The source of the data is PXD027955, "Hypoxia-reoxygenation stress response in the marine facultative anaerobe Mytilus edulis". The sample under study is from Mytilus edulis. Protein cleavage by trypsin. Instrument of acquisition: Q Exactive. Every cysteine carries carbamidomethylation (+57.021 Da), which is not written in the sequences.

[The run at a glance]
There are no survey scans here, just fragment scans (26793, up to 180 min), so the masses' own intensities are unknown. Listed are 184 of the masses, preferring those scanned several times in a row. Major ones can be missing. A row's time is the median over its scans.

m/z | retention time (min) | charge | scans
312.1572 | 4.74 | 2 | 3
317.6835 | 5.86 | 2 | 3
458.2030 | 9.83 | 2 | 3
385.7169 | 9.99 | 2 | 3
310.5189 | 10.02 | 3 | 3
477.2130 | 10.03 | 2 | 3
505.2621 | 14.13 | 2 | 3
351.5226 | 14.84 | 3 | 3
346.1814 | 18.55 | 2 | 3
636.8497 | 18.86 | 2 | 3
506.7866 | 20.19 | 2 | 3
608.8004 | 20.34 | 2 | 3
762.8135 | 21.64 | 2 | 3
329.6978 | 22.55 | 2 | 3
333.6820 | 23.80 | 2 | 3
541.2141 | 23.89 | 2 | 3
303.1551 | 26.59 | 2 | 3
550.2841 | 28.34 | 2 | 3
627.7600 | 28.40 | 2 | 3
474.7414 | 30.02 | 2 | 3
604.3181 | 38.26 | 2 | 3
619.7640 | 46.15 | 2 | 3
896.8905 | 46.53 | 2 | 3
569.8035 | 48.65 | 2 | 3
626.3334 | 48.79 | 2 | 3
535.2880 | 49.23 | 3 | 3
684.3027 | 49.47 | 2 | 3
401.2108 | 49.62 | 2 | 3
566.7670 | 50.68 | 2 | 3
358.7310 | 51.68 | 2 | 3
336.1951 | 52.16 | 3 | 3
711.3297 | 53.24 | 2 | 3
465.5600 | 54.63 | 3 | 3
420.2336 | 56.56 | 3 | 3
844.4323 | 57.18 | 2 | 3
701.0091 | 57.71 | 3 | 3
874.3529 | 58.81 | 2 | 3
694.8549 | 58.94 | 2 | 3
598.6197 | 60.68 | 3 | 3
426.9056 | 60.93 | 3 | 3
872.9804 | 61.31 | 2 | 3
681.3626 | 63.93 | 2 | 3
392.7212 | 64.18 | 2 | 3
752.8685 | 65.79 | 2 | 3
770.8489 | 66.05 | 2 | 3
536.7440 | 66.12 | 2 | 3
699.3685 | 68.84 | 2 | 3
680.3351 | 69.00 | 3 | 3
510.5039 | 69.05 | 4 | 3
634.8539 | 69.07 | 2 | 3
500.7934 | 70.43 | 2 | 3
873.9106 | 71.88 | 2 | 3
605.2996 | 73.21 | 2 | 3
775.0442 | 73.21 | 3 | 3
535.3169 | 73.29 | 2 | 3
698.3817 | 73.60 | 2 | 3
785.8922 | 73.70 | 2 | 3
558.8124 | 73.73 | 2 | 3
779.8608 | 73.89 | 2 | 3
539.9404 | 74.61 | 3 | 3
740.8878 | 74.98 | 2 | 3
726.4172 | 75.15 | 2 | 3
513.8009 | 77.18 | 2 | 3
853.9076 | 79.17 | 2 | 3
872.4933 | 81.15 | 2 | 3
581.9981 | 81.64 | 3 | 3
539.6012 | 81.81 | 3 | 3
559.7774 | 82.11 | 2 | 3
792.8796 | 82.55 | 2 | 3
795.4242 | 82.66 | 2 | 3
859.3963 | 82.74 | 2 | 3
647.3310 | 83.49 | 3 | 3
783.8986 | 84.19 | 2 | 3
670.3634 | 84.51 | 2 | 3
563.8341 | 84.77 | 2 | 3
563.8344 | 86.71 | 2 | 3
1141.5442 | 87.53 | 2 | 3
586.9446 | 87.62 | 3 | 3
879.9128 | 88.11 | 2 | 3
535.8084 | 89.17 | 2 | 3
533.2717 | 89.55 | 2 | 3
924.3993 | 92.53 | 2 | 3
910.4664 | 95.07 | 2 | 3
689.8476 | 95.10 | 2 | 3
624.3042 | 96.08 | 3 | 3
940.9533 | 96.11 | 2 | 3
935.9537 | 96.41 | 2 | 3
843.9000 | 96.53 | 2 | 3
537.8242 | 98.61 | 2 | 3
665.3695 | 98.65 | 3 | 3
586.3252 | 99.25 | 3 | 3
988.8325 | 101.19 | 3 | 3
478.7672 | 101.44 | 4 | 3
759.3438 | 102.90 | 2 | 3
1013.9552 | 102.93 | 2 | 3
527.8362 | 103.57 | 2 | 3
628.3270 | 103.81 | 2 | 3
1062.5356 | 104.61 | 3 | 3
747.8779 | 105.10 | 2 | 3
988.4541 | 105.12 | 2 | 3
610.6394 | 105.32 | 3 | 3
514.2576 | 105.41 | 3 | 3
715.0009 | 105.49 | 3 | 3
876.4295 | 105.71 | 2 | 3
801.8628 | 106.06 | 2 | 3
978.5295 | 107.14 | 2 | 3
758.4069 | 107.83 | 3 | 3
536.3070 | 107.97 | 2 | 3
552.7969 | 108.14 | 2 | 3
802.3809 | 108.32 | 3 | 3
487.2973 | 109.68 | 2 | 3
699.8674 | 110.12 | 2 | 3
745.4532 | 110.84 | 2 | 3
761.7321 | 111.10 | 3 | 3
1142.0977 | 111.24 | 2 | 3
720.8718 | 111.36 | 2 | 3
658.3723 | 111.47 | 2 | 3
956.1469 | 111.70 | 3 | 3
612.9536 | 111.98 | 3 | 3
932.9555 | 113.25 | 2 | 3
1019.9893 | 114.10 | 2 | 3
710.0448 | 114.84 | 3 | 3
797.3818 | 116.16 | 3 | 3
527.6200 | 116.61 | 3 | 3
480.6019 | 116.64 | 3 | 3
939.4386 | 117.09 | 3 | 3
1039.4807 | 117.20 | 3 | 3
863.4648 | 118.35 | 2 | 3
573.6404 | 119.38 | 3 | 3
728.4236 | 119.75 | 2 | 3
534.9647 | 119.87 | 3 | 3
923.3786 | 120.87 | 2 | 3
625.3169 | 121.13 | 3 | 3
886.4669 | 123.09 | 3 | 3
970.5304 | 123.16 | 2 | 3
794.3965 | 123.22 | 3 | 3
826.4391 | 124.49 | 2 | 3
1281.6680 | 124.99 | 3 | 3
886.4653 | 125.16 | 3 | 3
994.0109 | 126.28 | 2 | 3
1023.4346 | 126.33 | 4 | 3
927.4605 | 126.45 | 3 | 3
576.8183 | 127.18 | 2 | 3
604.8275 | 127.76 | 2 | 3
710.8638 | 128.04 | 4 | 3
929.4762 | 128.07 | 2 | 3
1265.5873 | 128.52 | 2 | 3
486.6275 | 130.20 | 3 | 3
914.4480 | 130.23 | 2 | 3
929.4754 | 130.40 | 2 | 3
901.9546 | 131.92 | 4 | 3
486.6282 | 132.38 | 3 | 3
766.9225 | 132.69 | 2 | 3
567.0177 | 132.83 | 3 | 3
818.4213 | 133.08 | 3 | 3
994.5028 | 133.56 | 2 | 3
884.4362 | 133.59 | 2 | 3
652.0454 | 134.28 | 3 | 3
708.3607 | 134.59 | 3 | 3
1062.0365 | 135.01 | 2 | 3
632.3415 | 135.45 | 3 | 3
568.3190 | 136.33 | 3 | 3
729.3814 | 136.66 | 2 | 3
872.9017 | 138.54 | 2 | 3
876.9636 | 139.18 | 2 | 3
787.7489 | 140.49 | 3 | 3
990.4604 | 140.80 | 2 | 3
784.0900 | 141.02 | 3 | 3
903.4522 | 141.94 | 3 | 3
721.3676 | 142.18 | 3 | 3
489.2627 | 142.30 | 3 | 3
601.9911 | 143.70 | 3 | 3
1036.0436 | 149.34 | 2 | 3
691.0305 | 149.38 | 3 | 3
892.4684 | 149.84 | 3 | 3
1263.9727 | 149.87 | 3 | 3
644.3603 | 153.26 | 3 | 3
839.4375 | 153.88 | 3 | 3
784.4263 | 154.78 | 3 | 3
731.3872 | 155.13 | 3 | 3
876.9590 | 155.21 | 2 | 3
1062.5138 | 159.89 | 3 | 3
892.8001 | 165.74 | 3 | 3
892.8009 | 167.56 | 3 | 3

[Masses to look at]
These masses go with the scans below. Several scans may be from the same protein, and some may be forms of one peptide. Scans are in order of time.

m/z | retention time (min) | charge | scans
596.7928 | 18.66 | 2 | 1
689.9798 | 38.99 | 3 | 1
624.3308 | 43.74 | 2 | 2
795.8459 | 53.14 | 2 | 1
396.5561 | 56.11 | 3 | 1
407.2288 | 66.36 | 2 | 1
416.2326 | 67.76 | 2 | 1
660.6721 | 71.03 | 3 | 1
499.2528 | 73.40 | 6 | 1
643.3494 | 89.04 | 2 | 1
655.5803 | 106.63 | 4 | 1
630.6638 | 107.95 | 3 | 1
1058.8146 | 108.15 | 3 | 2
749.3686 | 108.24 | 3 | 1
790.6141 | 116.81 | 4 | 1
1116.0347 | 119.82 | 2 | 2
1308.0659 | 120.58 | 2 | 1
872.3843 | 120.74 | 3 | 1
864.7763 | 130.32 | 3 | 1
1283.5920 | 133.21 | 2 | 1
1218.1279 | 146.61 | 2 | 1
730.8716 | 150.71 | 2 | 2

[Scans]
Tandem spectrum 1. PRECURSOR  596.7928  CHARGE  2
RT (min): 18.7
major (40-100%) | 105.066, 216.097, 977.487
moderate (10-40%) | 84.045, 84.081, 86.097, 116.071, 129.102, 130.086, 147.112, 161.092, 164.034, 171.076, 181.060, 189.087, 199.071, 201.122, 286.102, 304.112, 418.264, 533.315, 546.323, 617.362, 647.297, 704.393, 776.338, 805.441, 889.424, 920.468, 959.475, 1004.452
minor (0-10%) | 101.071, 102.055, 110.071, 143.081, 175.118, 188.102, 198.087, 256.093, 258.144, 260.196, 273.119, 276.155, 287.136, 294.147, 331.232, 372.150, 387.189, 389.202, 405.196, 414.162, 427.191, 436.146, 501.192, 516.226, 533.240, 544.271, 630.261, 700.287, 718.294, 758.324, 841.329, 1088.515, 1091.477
Fragment annotation: 84.045 Imm-Q-NH3, 84.081 Imm-K-NH3, 86.097 Imm-L/I, 101.071 Imm-Q, 129.102 y1-H2O, 130.086 y1-NH3, 147.112 y1, 161.092 int TS-CO, 171.076 int TS-H2O, 188.102 a2, 189.087 int TS, 198.087 b2-H2O, 199.071 b2-NH3, 216.097 b2, 256.093 b3-NH3, 260.196 y2, 273.119 b3, 286.102 int DTS-H2O, 287.136 int SAQ, 304.112 int DTS, 331.232 y3, 418.264 y4, 544.271 y11-H2O^2, 546.323 y5, 617.362 y6, 704.393 y7, 805.441 y8, 920.468 y9, 959.475 y10-H2O, 977.487 y10, 1088.515 y11-NH3
Suggested sequence: SQGDTSAQSAIK
Assignment confidence: 0.99
Lower-ranked matches: none

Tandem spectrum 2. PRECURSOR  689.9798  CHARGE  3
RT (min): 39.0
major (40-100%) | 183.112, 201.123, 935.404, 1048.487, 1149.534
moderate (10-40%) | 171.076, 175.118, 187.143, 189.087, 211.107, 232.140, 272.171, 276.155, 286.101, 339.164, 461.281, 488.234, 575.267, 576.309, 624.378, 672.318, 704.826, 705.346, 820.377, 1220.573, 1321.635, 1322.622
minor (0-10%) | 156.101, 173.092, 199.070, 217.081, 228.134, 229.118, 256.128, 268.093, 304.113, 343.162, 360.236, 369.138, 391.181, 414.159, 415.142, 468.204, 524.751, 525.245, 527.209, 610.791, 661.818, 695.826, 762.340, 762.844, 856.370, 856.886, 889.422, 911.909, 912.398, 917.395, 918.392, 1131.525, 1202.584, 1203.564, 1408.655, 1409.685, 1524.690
Fragment annotation: -
Suggested sequence: no reliable match

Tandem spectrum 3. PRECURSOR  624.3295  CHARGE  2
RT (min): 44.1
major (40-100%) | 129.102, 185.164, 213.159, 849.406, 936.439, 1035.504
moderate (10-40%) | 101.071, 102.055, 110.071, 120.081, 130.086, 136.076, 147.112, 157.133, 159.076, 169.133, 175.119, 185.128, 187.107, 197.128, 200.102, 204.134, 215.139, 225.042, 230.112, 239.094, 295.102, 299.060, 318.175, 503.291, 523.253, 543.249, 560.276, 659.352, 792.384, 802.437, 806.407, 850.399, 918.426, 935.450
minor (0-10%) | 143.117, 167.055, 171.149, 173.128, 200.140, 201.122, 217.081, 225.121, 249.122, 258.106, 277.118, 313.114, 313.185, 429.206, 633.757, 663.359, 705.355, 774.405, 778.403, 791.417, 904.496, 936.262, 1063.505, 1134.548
Fragment annotation: 101.071 Imm-Q, 102.055 Imm-E, 120.081 Imm-F, 129.102 y1-H2O, 130.086 y1-NH3, 147.112 y1, 157.133 a2, 185.128 b2, 187.107 y2-NH3, 204.134 y2, 313.185 b3, 318.175 y3, 429.206 y4-NH3, 523.253 y9-H2O^2, 543.249 y5-NH3, 560.276 y5, 659.352 y6, 806.407 y7, 918.426 y8-NH3, 935.450 y8, 1063.505 y9, 1134.548 y10
Suggested sequence: LAQEFVNQNGK
Assignment confidence: 0.90
Lower-ranked matches: none

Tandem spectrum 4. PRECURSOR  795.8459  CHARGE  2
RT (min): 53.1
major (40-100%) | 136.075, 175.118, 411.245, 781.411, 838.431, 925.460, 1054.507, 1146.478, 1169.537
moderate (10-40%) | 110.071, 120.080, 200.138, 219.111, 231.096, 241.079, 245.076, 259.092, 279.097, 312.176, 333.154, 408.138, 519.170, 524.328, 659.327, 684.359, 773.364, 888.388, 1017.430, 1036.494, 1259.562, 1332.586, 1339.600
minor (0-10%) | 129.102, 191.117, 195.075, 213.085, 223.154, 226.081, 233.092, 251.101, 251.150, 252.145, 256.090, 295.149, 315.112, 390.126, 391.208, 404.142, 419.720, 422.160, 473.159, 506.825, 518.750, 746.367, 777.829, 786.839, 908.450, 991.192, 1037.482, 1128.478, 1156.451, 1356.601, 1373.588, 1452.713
Fragment annotation: 110.071 Imm-H, 136.075 Imm-Y, 175.118 y1, 231.096 a2, 241.079 b2-H2O, 245.076 int DE, 251.101 int YD-CO, 259.092 b2, 279.097 int YD, 295.149 y2-NH3, 312.176 y2, 315.112 int GPC, 390.126 int EYD-H2O, 391.208 y6^2, 404.142 b3-H2O, 408.138 int EYD, 411.245 y3, 419.720 y7^2, 518.750 y9-H2O^2, 519.170 b4-H2O, 524.328 y4, 684.359 y5, 781.411 y6, 786.839 precursor-H2O^2, 838.431 y7, 925.460 y8, 1036.494 y9-H2O, 1037.482 y9-NH3, 1054.507 y9, 1169.537 y10, 1332.586 y11
Suggested sequence: EEYDESGPCIVHR
Assignment confidence: 0.99
Lower-ranked matches: none

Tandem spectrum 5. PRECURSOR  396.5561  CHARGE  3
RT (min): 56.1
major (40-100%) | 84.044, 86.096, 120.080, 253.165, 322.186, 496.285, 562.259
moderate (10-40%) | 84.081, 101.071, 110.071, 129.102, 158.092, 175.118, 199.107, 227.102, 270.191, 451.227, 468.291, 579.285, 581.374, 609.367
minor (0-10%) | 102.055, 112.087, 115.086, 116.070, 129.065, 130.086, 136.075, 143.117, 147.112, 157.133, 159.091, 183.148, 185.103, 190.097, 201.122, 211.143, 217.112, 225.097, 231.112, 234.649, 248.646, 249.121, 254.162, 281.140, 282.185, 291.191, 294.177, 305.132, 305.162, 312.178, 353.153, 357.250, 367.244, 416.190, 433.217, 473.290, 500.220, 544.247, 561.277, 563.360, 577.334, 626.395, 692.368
Fragment annotation: 84.044 Imm-E-H2O, 86.096 Imm-L/I, 101.071 Imm-Q, 102.055 Imm-E, 112.087 Imm-R-NH3, 120.080 Imm-F, 158.092 y1-NH3, 175.118 y1, 199.107 int PE-CO, 217.112 y3-H2O^2, 227.102 int PE, 248.646 b4^2, 253.165 b2-NH3, 254.162 int RP, 270.191 b2, 281.140 y4-H2O^2, 305.162 y2-NH3, 322.186 y2, 367.244 b3, 433.217 y3-H2O, 451.227 y3, 468.291 a4, 496.285 b4, 561.277 y4-H2O, 562.259 y4-NH3, 579.285 y4, 581.374 a5, 609.367 b5, 692.368 y5
Suggested sequence: LRPELQEFR
Assignment confidence: 0.99
Lower-ranked matches: none

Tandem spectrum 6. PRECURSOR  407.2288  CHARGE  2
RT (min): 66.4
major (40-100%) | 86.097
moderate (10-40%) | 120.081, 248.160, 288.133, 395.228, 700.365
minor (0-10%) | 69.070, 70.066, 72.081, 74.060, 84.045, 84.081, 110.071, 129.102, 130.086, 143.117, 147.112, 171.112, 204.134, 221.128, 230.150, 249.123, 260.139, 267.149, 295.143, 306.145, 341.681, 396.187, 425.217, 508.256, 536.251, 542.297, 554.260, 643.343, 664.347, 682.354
Fragment annotation: 74.060 Imm-T, 84.081 Imm-K-NH3, 86.097 Imm-L/I, 120.081 Imm-F, 129.102 y1-H2O, 130.086 y1-NH3, 143.117 a2, 147.112 y1, 171.112 b2, 221.128 int TF-CO, 230.150 y2-H2O, 248.160 y2, 249.123 int TF, 267.149 int FF-CO, 288.133 int GTF-H2O, 295.143 int FF, 306.145 int GTF, 341.681 y6-H2O^2, 395.228 y3, 542.297 y4, 643.343 y5, 682.354 y6-H2O, 700.365 y6
Suggested sequence: IGTFFTK
Assignment confidence: 0.99
Lower-ranked matches: none

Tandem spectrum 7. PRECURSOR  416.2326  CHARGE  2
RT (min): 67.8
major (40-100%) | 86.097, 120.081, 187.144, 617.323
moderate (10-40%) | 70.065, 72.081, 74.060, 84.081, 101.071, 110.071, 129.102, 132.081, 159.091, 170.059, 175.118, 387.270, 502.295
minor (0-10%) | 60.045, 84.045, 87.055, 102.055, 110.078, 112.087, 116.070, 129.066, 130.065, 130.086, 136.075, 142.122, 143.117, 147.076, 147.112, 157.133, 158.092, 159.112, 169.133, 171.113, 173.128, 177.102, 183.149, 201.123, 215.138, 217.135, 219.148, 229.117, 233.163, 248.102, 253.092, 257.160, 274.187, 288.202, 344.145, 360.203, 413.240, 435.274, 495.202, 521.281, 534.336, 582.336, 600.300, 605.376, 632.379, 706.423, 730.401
Fragment annotation: 72.081 Imm-V, 74.060 a1, 86.097 Imm-L/I, 112.087 Imm-R-NH3, 158.092 y1-NH3, 175.118 y1, 187.144 a2, 201.123 int LD-CO, 215.138 b2, 229.117 int LD, 257.160 y2-NH3, 274.187 y2, 344.145 int LDD, 387.270 y3, 502.295 y4, 600.300 y5-NH3, 617.323 y5, 730.401 y6
Suggested sequence: TLDDLVR
Assignment confidence: 0.99
Lower-ranked matches: none

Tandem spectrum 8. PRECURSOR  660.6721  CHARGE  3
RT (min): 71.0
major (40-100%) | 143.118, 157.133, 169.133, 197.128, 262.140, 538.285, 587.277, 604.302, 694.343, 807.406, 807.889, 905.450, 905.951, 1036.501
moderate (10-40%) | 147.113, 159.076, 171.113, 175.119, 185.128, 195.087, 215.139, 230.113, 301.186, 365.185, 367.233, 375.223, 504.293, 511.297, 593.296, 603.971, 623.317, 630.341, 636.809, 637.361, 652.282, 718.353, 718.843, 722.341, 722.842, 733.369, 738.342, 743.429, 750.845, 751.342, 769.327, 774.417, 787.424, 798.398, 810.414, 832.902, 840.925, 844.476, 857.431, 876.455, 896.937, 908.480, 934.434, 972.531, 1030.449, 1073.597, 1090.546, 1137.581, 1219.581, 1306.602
Fragment annotation: 143.118 a2, 147.113 y1, 171.113 b2, 262.140 y2, 367.233 b4, 375.223 y3, 504.293 int PVLGH, 538.285 y4, 603.971 y16^3, 604.302 y16^3 iso1, 637.361 y5, 722.341 y12^2, 722.842 y12^2 iso1, 743.429 b8-H2O, 750.845 y13^2, 751.342 y13^2 iso1, 774.417 y6, 798.398 y14-H2O^2, 807.406 y14^2, 896.937 y16-NH3^2, 905.450 y16^2, 905.951 y16^2 iso1, 934.434 y7, 1090.546 y9, 1219.581 y10, 1306.602 y11
Suggested sequence: GIPVLGHSEGVCHVYIDK
Assignment confidence: 0.99
Lower-ranked matches: none
Likely interfering peptide: AITGATLTDIM(+15.99)AK, charge 2, m/z 661.36; its peaks: 185.128 b2, 365.185 y3, 593.296 y5, 694.343 y6, 908.480 y8, 1137.581 y11

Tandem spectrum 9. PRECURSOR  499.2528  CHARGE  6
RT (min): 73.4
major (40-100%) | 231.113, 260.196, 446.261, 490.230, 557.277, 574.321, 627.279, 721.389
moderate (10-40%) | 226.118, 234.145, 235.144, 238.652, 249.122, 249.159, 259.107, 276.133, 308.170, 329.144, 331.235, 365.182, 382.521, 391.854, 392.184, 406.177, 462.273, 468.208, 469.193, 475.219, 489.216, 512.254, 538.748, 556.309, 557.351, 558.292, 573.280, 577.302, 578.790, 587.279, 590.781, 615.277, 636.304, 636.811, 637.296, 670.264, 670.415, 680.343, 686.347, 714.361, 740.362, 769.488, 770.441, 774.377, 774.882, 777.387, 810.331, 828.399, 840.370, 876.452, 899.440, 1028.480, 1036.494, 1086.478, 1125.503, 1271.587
Fragment annotation: 260.196 y2, 331.235 y3, 462.273 y4, 577.302 y5, 578.790 y10^2, 636.304 y11^2, 636.811 y11^2 iso1, 714.361 y6, 774.377 y13^2, 774.882 y13^2 iso1, 828.399 y7, 899.440 y8, 1028.480 y9, 1271.587 y11
Suggested sequence: GIPVLGHSEGVCHVYIDKEANHDMALK at M+1
Assignment confidence: 0.90
Lower-ranked matches: none

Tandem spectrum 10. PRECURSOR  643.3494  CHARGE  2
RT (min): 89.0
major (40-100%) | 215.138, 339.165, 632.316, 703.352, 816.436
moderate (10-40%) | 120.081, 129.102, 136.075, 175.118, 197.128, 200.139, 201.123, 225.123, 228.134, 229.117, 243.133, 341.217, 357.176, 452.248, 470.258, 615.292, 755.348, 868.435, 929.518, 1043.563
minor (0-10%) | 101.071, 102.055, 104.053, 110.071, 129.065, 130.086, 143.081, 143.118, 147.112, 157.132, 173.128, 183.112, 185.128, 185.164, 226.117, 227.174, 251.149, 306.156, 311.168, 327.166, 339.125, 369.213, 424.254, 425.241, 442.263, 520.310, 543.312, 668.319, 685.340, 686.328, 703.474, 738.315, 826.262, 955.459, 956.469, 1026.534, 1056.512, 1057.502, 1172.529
Fragment annotation: 101.071 Imm-Q, 102.055 a1, 104.053 Imm-M, 157.132 int LA-CO, 175.118 y1, 185.128 int LA, 200.139 int IN-CO, 215.138 a2, 225.123 b2-H2O, 226.117 int PQ, 227.174 int LL, 228.134 int IN, 243.133 b2, 306.156 y2, 327.166 int PQT, 339.165 b3-H2O, 341.217 int INL, 357.176 b3, 442.263 a4, 452.248 b4-H2O, 470.258 b4, 615.292 y5-NH3, 632.316 y5, 685.340 y6-H2O, 686.328 y6-NH3, 703.352 y6, 816.436 y7, 929.518 y8, 1026.534 y9-NH3, 1043.563 y9
Suggested sequence: EINLLAPQTMR
Assignment confidence: 0.99
Lower-ranked matches: none

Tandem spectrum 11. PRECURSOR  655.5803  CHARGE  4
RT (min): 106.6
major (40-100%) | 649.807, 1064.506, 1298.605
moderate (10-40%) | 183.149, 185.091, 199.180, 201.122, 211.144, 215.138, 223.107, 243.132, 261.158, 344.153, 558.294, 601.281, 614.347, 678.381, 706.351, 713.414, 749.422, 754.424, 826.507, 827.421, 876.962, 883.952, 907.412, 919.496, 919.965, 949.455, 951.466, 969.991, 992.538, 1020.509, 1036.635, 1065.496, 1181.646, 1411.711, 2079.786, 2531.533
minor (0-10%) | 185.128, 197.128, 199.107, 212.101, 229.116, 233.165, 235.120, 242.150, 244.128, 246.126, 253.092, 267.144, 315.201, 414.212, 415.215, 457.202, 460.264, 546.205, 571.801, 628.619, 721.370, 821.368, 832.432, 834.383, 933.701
Fragment annotation: 183.149 int LP-CO, 185.128 int AL, 201.122 b2, 211.144 int LP, 215.138 int IE-CO, 235.120 int PH, 243.132 int IE, 244.128 int DK, 253.092 int HD, 415.215 int TALE, 601.281 y9^2, 649.807 y10^2, 706.351 y11^2, 821.368 y6, 827.421 y13^2, 883.952 y14^2, 949.455 y7, 969.991 y16^2, 1020.509 y17^2, 1064.506 y8, 1298.605 y10, 1411.711 y11
Suggested sequence: SIESYTTALELLPHDKNCLVCR
Assignment confidence: 0.99
Lower-ranked matches: none

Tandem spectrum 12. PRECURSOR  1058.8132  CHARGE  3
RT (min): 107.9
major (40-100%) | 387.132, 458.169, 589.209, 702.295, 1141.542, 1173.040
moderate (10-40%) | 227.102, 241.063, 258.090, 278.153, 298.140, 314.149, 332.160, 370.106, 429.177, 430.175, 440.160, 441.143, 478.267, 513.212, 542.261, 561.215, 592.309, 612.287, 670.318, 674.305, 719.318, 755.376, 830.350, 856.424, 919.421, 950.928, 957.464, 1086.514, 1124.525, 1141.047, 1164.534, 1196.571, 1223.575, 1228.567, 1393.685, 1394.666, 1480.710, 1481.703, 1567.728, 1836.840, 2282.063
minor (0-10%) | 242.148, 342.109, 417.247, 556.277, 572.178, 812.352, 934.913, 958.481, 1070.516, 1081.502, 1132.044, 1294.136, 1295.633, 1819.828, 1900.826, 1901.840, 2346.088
Fragment annotation: 227.102 int PE, 242.148 int LQ, 258.090 b2, 278.153 y2, 298.140 int PEA, 314.149 int PSF-H2O, 332.160 int PSF, 387.132 b3, 429.177 int PEAM, 430.175 a4, 440.160 b4-H2O, 458.169 b4, 478.267 y4, 542.261 int PEAML, 561.215 a5, 589.209 b5, 592.309 y5, 612.287 y10^2, 670.318 int PEAMLQ, 702.295 b6, 755.376 y6, 812.352 b7-H2O, 830.350 b7, 856.424 y7, 950.928 y17^2, 957.464 y8, 1086.514 y9, 1124.525 y20^2, 1141.047 y21-CH4SO^2, 1141.542 y21-CH4SO^2 iso1, 1164.534 y21-NH3^2, 1173.040 y21^2, 1223.575 y10, 1228.567 y22-NH3^2, 1393.685 y12, 1394.666 y25^2, 1480.710 y13, 1481.703 y13 iso1, 1567.728 y14, 1836.840 y17-CH4SO, 1900.826 y17, 1901.840 y17 iso1
Suggested sequence: CPEAMLQPSFLGM(+15.99)ESSGLHETTYNSIMK
Assignment confidence: 0.99
Lower-ranked matches: none

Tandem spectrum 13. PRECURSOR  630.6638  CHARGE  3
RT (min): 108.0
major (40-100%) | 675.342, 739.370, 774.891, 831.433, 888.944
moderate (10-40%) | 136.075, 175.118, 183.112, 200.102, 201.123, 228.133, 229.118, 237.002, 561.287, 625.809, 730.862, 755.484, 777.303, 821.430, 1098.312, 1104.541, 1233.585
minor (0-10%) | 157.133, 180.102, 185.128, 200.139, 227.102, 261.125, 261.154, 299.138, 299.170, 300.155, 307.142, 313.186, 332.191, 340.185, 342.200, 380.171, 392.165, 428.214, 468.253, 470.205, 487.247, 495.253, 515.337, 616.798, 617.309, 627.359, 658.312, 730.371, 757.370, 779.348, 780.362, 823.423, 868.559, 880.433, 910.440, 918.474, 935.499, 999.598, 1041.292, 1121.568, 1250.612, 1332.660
Fragment annotation: 136.075 Imm-Y, 157.133 int IA-CO, 175.118 y1, 185.128 int IA, 200.102 int AQ, 200.139 int QV-CO, 201.123 a2, 228.133 int QV, 229.118 b2, 299.170 int AQV, 300.155 int DIA, 313.186 int IAQ, 342.200 b3, 428.214 int DIAQ, 468.253 y7^2, 515.337 y4, 561.287 y9^2, 616.798 y10-H2O^2, 625.809 y10^2, 627.359 y5-NH3, 675.342 y11^2, 730.371 y12-H2O^2, 730.862 y12-NH3^2, 739.370 y12^2, 774.891 y13^2, 831.433 y14^2, 880.433 y15-NH3^2, 888.944 y15^2, 918.474 y7-NH3, 935.499 y7, 1104.541 y9-NH3, 1121.568 y9, 1233.585 y10-NH3, 1250.612 y10, 1332.660 y11-NH3
Suggested sequence: IDIAQVEGEYQEALRR
Assignment confidence: 0.99
Lower-ranked matches: none

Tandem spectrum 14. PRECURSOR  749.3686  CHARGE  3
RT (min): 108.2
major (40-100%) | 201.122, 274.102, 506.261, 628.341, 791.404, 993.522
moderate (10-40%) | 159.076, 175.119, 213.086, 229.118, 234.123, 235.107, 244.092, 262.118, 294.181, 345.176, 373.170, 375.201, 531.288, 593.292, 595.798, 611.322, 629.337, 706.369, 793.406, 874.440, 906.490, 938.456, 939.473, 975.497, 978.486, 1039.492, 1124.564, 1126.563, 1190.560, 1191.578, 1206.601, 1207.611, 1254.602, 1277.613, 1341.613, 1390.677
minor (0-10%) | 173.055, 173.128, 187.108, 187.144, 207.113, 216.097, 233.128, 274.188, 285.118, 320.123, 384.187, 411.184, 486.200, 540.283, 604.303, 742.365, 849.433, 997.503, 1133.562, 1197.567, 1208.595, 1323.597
Fragment annotation: 175.119 y1, 201.122 a2, 216.097 int GGT, 229.118 b2, 531.288 y5, 611.322 y6-NH3, 628.341 y6, 791.404 b7, 874.440 y8-CH4SO, 938.456 y8, 975.497 y9-CH4SO, 1039.492 y9, 1133.562 y11-CH4SO, 1197.567 y11, 1206.601 b12, 1207.611 b12 iso1, 1277.613 y13-CH4SO, 1323.597 y13-H2O, 1341.613 y13
Suggested sequence: DLYSNVVLSGGTTM(+15.99)YPGIADR at M+1
Assignment confidence: 0.95
Lower-ranked matches: none

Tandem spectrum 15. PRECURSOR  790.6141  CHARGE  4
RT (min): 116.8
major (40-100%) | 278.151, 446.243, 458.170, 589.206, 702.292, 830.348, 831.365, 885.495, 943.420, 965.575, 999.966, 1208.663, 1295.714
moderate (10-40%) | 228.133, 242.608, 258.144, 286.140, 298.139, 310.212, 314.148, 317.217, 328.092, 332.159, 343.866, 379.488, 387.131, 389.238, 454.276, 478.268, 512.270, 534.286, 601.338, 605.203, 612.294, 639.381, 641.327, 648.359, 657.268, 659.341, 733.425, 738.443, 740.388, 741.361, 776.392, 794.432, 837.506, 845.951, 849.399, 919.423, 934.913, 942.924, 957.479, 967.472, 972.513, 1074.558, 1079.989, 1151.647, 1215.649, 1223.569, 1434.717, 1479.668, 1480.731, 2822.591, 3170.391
Fragment annotation: 258.144 int SGL, 278.151 y2, 298.139 int PEA, 314.148 int PSF-H2O, 332.159 int PSF, 387.131 b3, 458.170 b4, 478.268 y4, 589.206 b5, 612.294 y10^2, 702.292 b6, 830.348 b7, 942.924 y17^2, 943.420 y17^2 iso1, 957.479 y8, 1223.569 y10, 1480.731 y13
Suggested sequence: CPEAMLQPSFLGMESSGLHETTYNSIMK at M+1
Assignment confidence: 0.90
Lower-ranked matches: none

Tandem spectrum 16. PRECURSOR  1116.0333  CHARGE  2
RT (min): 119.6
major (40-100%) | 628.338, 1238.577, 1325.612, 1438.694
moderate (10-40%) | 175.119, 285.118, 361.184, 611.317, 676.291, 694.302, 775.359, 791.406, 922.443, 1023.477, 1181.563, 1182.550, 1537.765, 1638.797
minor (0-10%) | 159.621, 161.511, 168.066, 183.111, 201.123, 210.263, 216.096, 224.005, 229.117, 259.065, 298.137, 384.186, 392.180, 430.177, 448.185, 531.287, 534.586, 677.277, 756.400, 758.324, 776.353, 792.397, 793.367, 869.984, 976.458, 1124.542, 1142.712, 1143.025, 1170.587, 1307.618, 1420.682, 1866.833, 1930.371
Fragment annotation: 175.119 y1, 201.123 a2, 216.096 int NT, 229.117 b2, 361.184 y3, 392.180 b3, 531.287 y5, 611.317 y6-NH3, 628.338 y6, 676.291 b6-H2O, 677.277 b6-NH3, 694.302 b6, 775.359 b7-H2O, 791.406 y7, 793.367 b7, 922.443 y8, 976.458 b9-NH3, 1124.542 y10, 1181.563 y11, 1238.577 y12, 1325.612 y13, 1420.682 y14-H2O, 1438.694 y14, 1537.765 y15, 1638.797 y16
Suggested sequence: DLYSNTVLSGGTTMYPGIADR
Assignment confidence: 0.99
Lower-ranked matches: none

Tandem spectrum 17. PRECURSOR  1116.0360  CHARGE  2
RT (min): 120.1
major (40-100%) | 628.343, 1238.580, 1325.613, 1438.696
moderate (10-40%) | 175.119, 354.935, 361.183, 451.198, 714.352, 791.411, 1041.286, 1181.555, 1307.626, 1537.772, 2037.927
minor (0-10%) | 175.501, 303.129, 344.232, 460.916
The same precursor as scan 16. Recurring here: scan 16's y3, y6, y7, y11, y12, y13, y14 and y15.
Fragment annotation: 175.119 y1, 303.129 int SNT, 361.183 y3, 628.343 y6, 791.411 y7, 1181.555 y11, 1238.580 y12, 1325.613 y13, 1438.696 y14, 1537.772 y15
Suggested sequence: DLYSNTVLSGGTTMYPGIADR
Assignment confidence: 0.90
Lower-ranked matches: none

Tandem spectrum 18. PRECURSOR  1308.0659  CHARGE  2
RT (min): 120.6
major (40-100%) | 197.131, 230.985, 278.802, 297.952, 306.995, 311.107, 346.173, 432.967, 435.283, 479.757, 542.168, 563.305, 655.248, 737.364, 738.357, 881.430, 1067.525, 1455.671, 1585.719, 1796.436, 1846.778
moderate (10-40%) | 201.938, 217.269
Fragment annotation: 563.305 y5, 655.248 b5, 737.364 y7, 1067.525 y11, 1455.671 y14, 1846.778 y17
Suggested sequence: LCYM(+15.99)ALDFEQEMSTAASSSSLEK at M+1
Assignment confidence: 0.90
Lower-ranked matches: none

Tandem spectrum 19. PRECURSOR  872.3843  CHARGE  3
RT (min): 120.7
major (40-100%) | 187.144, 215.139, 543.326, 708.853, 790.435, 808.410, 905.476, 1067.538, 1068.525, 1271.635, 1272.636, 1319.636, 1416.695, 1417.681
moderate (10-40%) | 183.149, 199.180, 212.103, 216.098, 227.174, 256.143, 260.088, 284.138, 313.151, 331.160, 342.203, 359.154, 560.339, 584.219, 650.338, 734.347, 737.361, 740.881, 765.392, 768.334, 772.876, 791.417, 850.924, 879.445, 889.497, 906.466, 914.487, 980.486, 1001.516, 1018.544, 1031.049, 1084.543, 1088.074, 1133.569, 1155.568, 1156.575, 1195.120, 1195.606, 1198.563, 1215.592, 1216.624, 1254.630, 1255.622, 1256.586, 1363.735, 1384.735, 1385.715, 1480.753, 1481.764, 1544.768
Fragment annotation: 584.219 b4, 650.338 y6, 737.361 y7, 768.334 b6, 808.410 y8, 879.445 y9, 980.486 y10, 1067.538 y11, 1198.563 y12
Suggested sequence: LCYM(+15.99)ALDFEQEMSTAASSSSLEK at M+1
Assignment confidence: 0.90
Lower-ranked matches: none

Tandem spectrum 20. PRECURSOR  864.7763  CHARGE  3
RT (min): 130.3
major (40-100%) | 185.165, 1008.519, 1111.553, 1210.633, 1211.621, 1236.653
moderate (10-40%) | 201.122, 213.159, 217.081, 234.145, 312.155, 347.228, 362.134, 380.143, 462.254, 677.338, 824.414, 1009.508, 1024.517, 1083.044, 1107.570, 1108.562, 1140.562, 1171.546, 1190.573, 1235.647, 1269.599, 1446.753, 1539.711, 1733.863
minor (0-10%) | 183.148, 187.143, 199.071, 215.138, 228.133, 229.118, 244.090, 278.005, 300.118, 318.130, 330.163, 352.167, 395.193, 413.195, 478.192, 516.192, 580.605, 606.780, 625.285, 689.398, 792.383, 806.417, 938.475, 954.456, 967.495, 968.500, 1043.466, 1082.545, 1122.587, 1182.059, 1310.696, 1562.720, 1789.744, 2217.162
Fragment annotation: 185.165 a2, 187.143 int IT-CO, 199.071 int TD-H2O, 201.122 int SI, 213.159 b2, 215.138 int IT, 217.081 int TD, 229.118 int DL, 234.145 y2, 244.090 int QD, 300.118 int TDT-H2O, 312.155 int ITD-H2O, 318.130 int TDT, 330.163 int ITD, 347.228 y3, 462.254 y4, 478.192 int FSQD, 677.338 y6, 824.414 y7, 967.495 y18^2, 1024.517 y9, 1082.545 y20^2, 1111.553 y10, 1182.059 y22-NH3^2, 1190.573 y22^2, 1210.633 y11, 1446.753 y13, 1733.863 y16
Suggested sequence: VITDTESITADHVVSSIFSQDLSK
Assignment confidence: 0.99
Lower-ranked matches: none

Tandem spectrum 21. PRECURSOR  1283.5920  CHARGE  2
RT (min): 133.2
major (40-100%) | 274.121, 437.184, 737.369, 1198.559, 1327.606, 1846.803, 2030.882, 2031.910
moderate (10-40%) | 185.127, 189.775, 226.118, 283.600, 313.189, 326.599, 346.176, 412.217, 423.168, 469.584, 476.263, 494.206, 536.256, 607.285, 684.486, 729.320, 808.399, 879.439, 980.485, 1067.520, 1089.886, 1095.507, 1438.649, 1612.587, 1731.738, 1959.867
Fragment annotation: 185.127 int AL, 274.121 b2, 423.168 int CYV, 437.184 b3, 476.263 y4, 494.206 int CYVA, 536.256 b4, 607.285 b5, 737.369 y7, 808.399 y8, 879.439 y9, 980.485 y10, 1067.520 y11, 1198.559 y12, 1327.606 y13, 1438.649 y14-NH3, 1846.803 y17, 1959.867 y18, 2030.882 y19
Suggested sequence: LCYVALDFEQEMSTAASSSSLEK
Assignment confidence: 0.99
Lower-ranked matches: none

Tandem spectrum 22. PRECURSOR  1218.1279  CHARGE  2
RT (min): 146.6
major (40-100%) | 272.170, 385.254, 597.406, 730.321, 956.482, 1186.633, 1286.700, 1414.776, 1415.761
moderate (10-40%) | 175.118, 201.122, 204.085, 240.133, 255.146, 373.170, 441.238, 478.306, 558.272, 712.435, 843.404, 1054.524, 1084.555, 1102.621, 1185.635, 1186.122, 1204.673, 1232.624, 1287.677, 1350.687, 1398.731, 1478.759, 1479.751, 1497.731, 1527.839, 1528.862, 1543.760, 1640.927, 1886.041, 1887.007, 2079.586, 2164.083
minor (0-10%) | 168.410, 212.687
Fragment annotation: 175.118 y1, 240.133 b2-H2O, 255.146 y2-NH3, 272.170 y2, 373.170 b3, 385.254 y3, 597.406 y5, 712.435 y6, 730.321 b6, 843.404 b7, 956.482 b8, 1084.555 b9, 1102.621 y9, 1186.633 y10-NH3, 1286.700 y11-CH4SO, 1478.759 y12, 1479.751 y12 iso1, 1527.839 y13-CH4SO, 1640.927 y14-CH4SO
Suggested sequence: KEDIEDLLQM(+15.99)TNYIDLVIPR at M+1
Assignment confidence: 0.98
Lower-ranked matches: none

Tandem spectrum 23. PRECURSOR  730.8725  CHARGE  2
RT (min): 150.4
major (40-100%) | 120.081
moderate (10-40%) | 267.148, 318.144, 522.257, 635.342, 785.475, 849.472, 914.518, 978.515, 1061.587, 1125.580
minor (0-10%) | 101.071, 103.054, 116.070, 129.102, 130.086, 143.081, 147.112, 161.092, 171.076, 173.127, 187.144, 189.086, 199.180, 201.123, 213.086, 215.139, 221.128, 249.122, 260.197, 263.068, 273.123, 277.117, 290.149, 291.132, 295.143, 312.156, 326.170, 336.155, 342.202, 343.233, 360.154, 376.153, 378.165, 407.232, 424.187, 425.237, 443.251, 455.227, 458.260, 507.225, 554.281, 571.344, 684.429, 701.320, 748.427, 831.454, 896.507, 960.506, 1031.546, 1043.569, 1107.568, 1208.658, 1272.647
Fragment annotation: 120.081 Imm-F, 129.102 y1-H2O, 130.086 y1-NH3, 147.112 y1, 161.092 a2, 171.076 b2-H2O, 187.144 int TL-CO, 189.086 b2, 215.139 int TL, 221.128 int TF-CO, 249.122 int TF, 260.197 y2, 263.068 int DM(+15.99), 267.148 int FF-CO, 277.117 int FE, 295.143 int FF, 318.144 b3-H2O, 336.155 b3, 342.202 int LLD, 343.233 y3-CH4SO, 360.154 int FET-H2O, 376.153 int LDM(+15.99), 378.165 int FET, 407.232 y3, 424.187 int FFE, 425.237 y7^2, 443.251 int TLLD, 458.260 y4-CH4SO, 522.257 y4, 571.344 y5-CH4SO, 635.342 y5, 684.429 y6-CH4SO, 748.427 y6, 785.475 y7-CH4SO, 849.472 y7, 914.518 y8-CH4SO, 960.506 y8-H2O, 978.515 y8, 1061.587 y9-CH4SO, 1107.568 y9-H2O, 1125.580 y9, 1208.658 y10-CH4SO, 1272.647 y10
Suggested sequence: STFFETLLDM(+15.99)LK
Assignment confidence: 0.99
Lower-ranked matches: none

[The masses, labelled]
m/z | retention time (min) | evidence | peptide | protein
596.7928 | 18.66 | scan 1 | SQGDTSAQSAIK | Outer dynein arm-docking complex subunit 4 (A0A8S3RRN9)
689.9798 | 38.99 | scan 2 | unassigned | -
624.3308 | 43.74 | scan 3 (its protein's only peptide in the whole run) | LAQEFVNQNGK | Major facilitator superfamily (MFS) profile domain-containing protein (A0A8S3SXP8) (rests on one peptide)
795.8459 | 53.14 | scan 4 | EEYDESGPCIVHR | a variant or close relative of ACTB_G1 (A0A8S3QAG3)
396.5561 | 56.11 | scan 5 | LRPELQEFR | Outer dynein arm-docking complex subunit 4 (A0A8S3RRN9)
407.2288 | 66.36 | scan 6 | IGTFFTK | glutamate-5-semialdehyde dehydrogenase (A0A8S3SSL5)
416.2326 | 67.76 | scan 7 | TLDDLVR | NADP-dependent oxidoreductase domain-containing protein (A0A8S3RLX1)
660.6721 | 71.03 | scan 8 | GIPVLGHSEGVCHVYIDK | glutamate-5-semialdehyde dehydrogenase (A0A8S3SSL5)
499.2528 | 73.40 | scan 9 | GIPVLGHSEGVCHVYIDKEANHDMALK at M+1 | glutamate-5-semialdehyde dehydrogenase (A0A8S3SSL5)
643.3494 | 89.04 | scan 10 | EINLLAPQTMR | a variant or close relative of ACTB_G1 (A0A8S3QAG3)
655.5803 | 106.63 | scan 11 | SIESYTTALELLPHDKNCLVCR | Outer dynein arm-docking complex subunit 4 (A0A8S3RRN9)
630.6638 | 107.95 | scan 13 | IDIAQVEGEYQEALRR | Outer dynein arm-docking complex subunit 4 (A0A8S3RRN9)
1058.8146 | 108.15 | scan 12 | CPEAMLQPSFLGM(+15.99)ESSGLHETTYNSIMK | a variant or close relative of ACTB_G1 (A0A8S3QAG3)
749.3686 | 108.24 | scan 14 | DLYSNVVLSGGTTM(+15.99)YPGIADR at M+1 | a variant or close relative of ACTB_G1 (A0A8S3QAG3)
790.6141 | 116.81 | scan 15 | CPEAMLQPSFLGMESSGLHETTYNSIMK at M+1 | a variant or close relative of ACTB_G1 (A0A8S3QAG3)
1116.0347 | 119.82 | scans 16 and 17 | DLYSNTVLSGGTTMYPGIADR | a variant or close relative of ACTB_G1 (A0A8S3QAG3)
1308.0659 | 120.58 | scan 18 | LCYM(+15.99)ALDFEQEMSTAASSSSLEK at M+1 | a variant or close relative of ACTB_G1 (A0A8S3QAG3)
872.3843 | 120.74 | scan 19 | LCYM(+15.99)ALDFEQEMSTAASSSSLEK at M+1 | a variant or close relative of ACTB_G1 (A0A8S3QAG3)
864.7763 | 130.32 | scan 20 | VITDTESITADHVVSSIFSQDLSK | Protoporphyrinogen oxidase (A0A8S3RGI0)
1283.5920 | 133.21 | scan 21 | LCYVALDFEQEMSTAASSSSLEK | ACTB_G1 (A0A8S3QAG3)
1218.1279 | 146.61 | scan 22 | KEDIEDLLQM(+15.99)TNYIDLVIPR at M+1 | glutamate-5-semialdehyde dehydrogenase (A0A8S3SSL5)
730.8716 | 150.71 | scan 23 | STFFETLLDM(+15.99)LK | glutamate-5-semialdehyde dehydrogenase (A0A8S3SSL5)

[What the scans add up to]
- Scans 1, 5, 11 and 13: 4 peptides of Outer dynein arm-docking complex subunit 4 (MEDL_23342, A0A8S3RRN9). These scans cover residues 32-53, 110-118, 279-294 and 467-478 of its 653 residues.
- Scans 4, 10, 12, 14, 15, 16, 17, 18, 19 and 21: 7 peptides of ACTB_G1 (MEDL_9034, A0A8S3QAG3) or of its close relatives.
- Scans 6, 8, 9, 22 and 23: 5 peptides of glutamate-5-semialdehyde dehydrogenase (MEDL_37735, A0A8S3SSL5). These scans cover residues 86-92, 276-295, 310-336 and 364-375 of its 534 residues.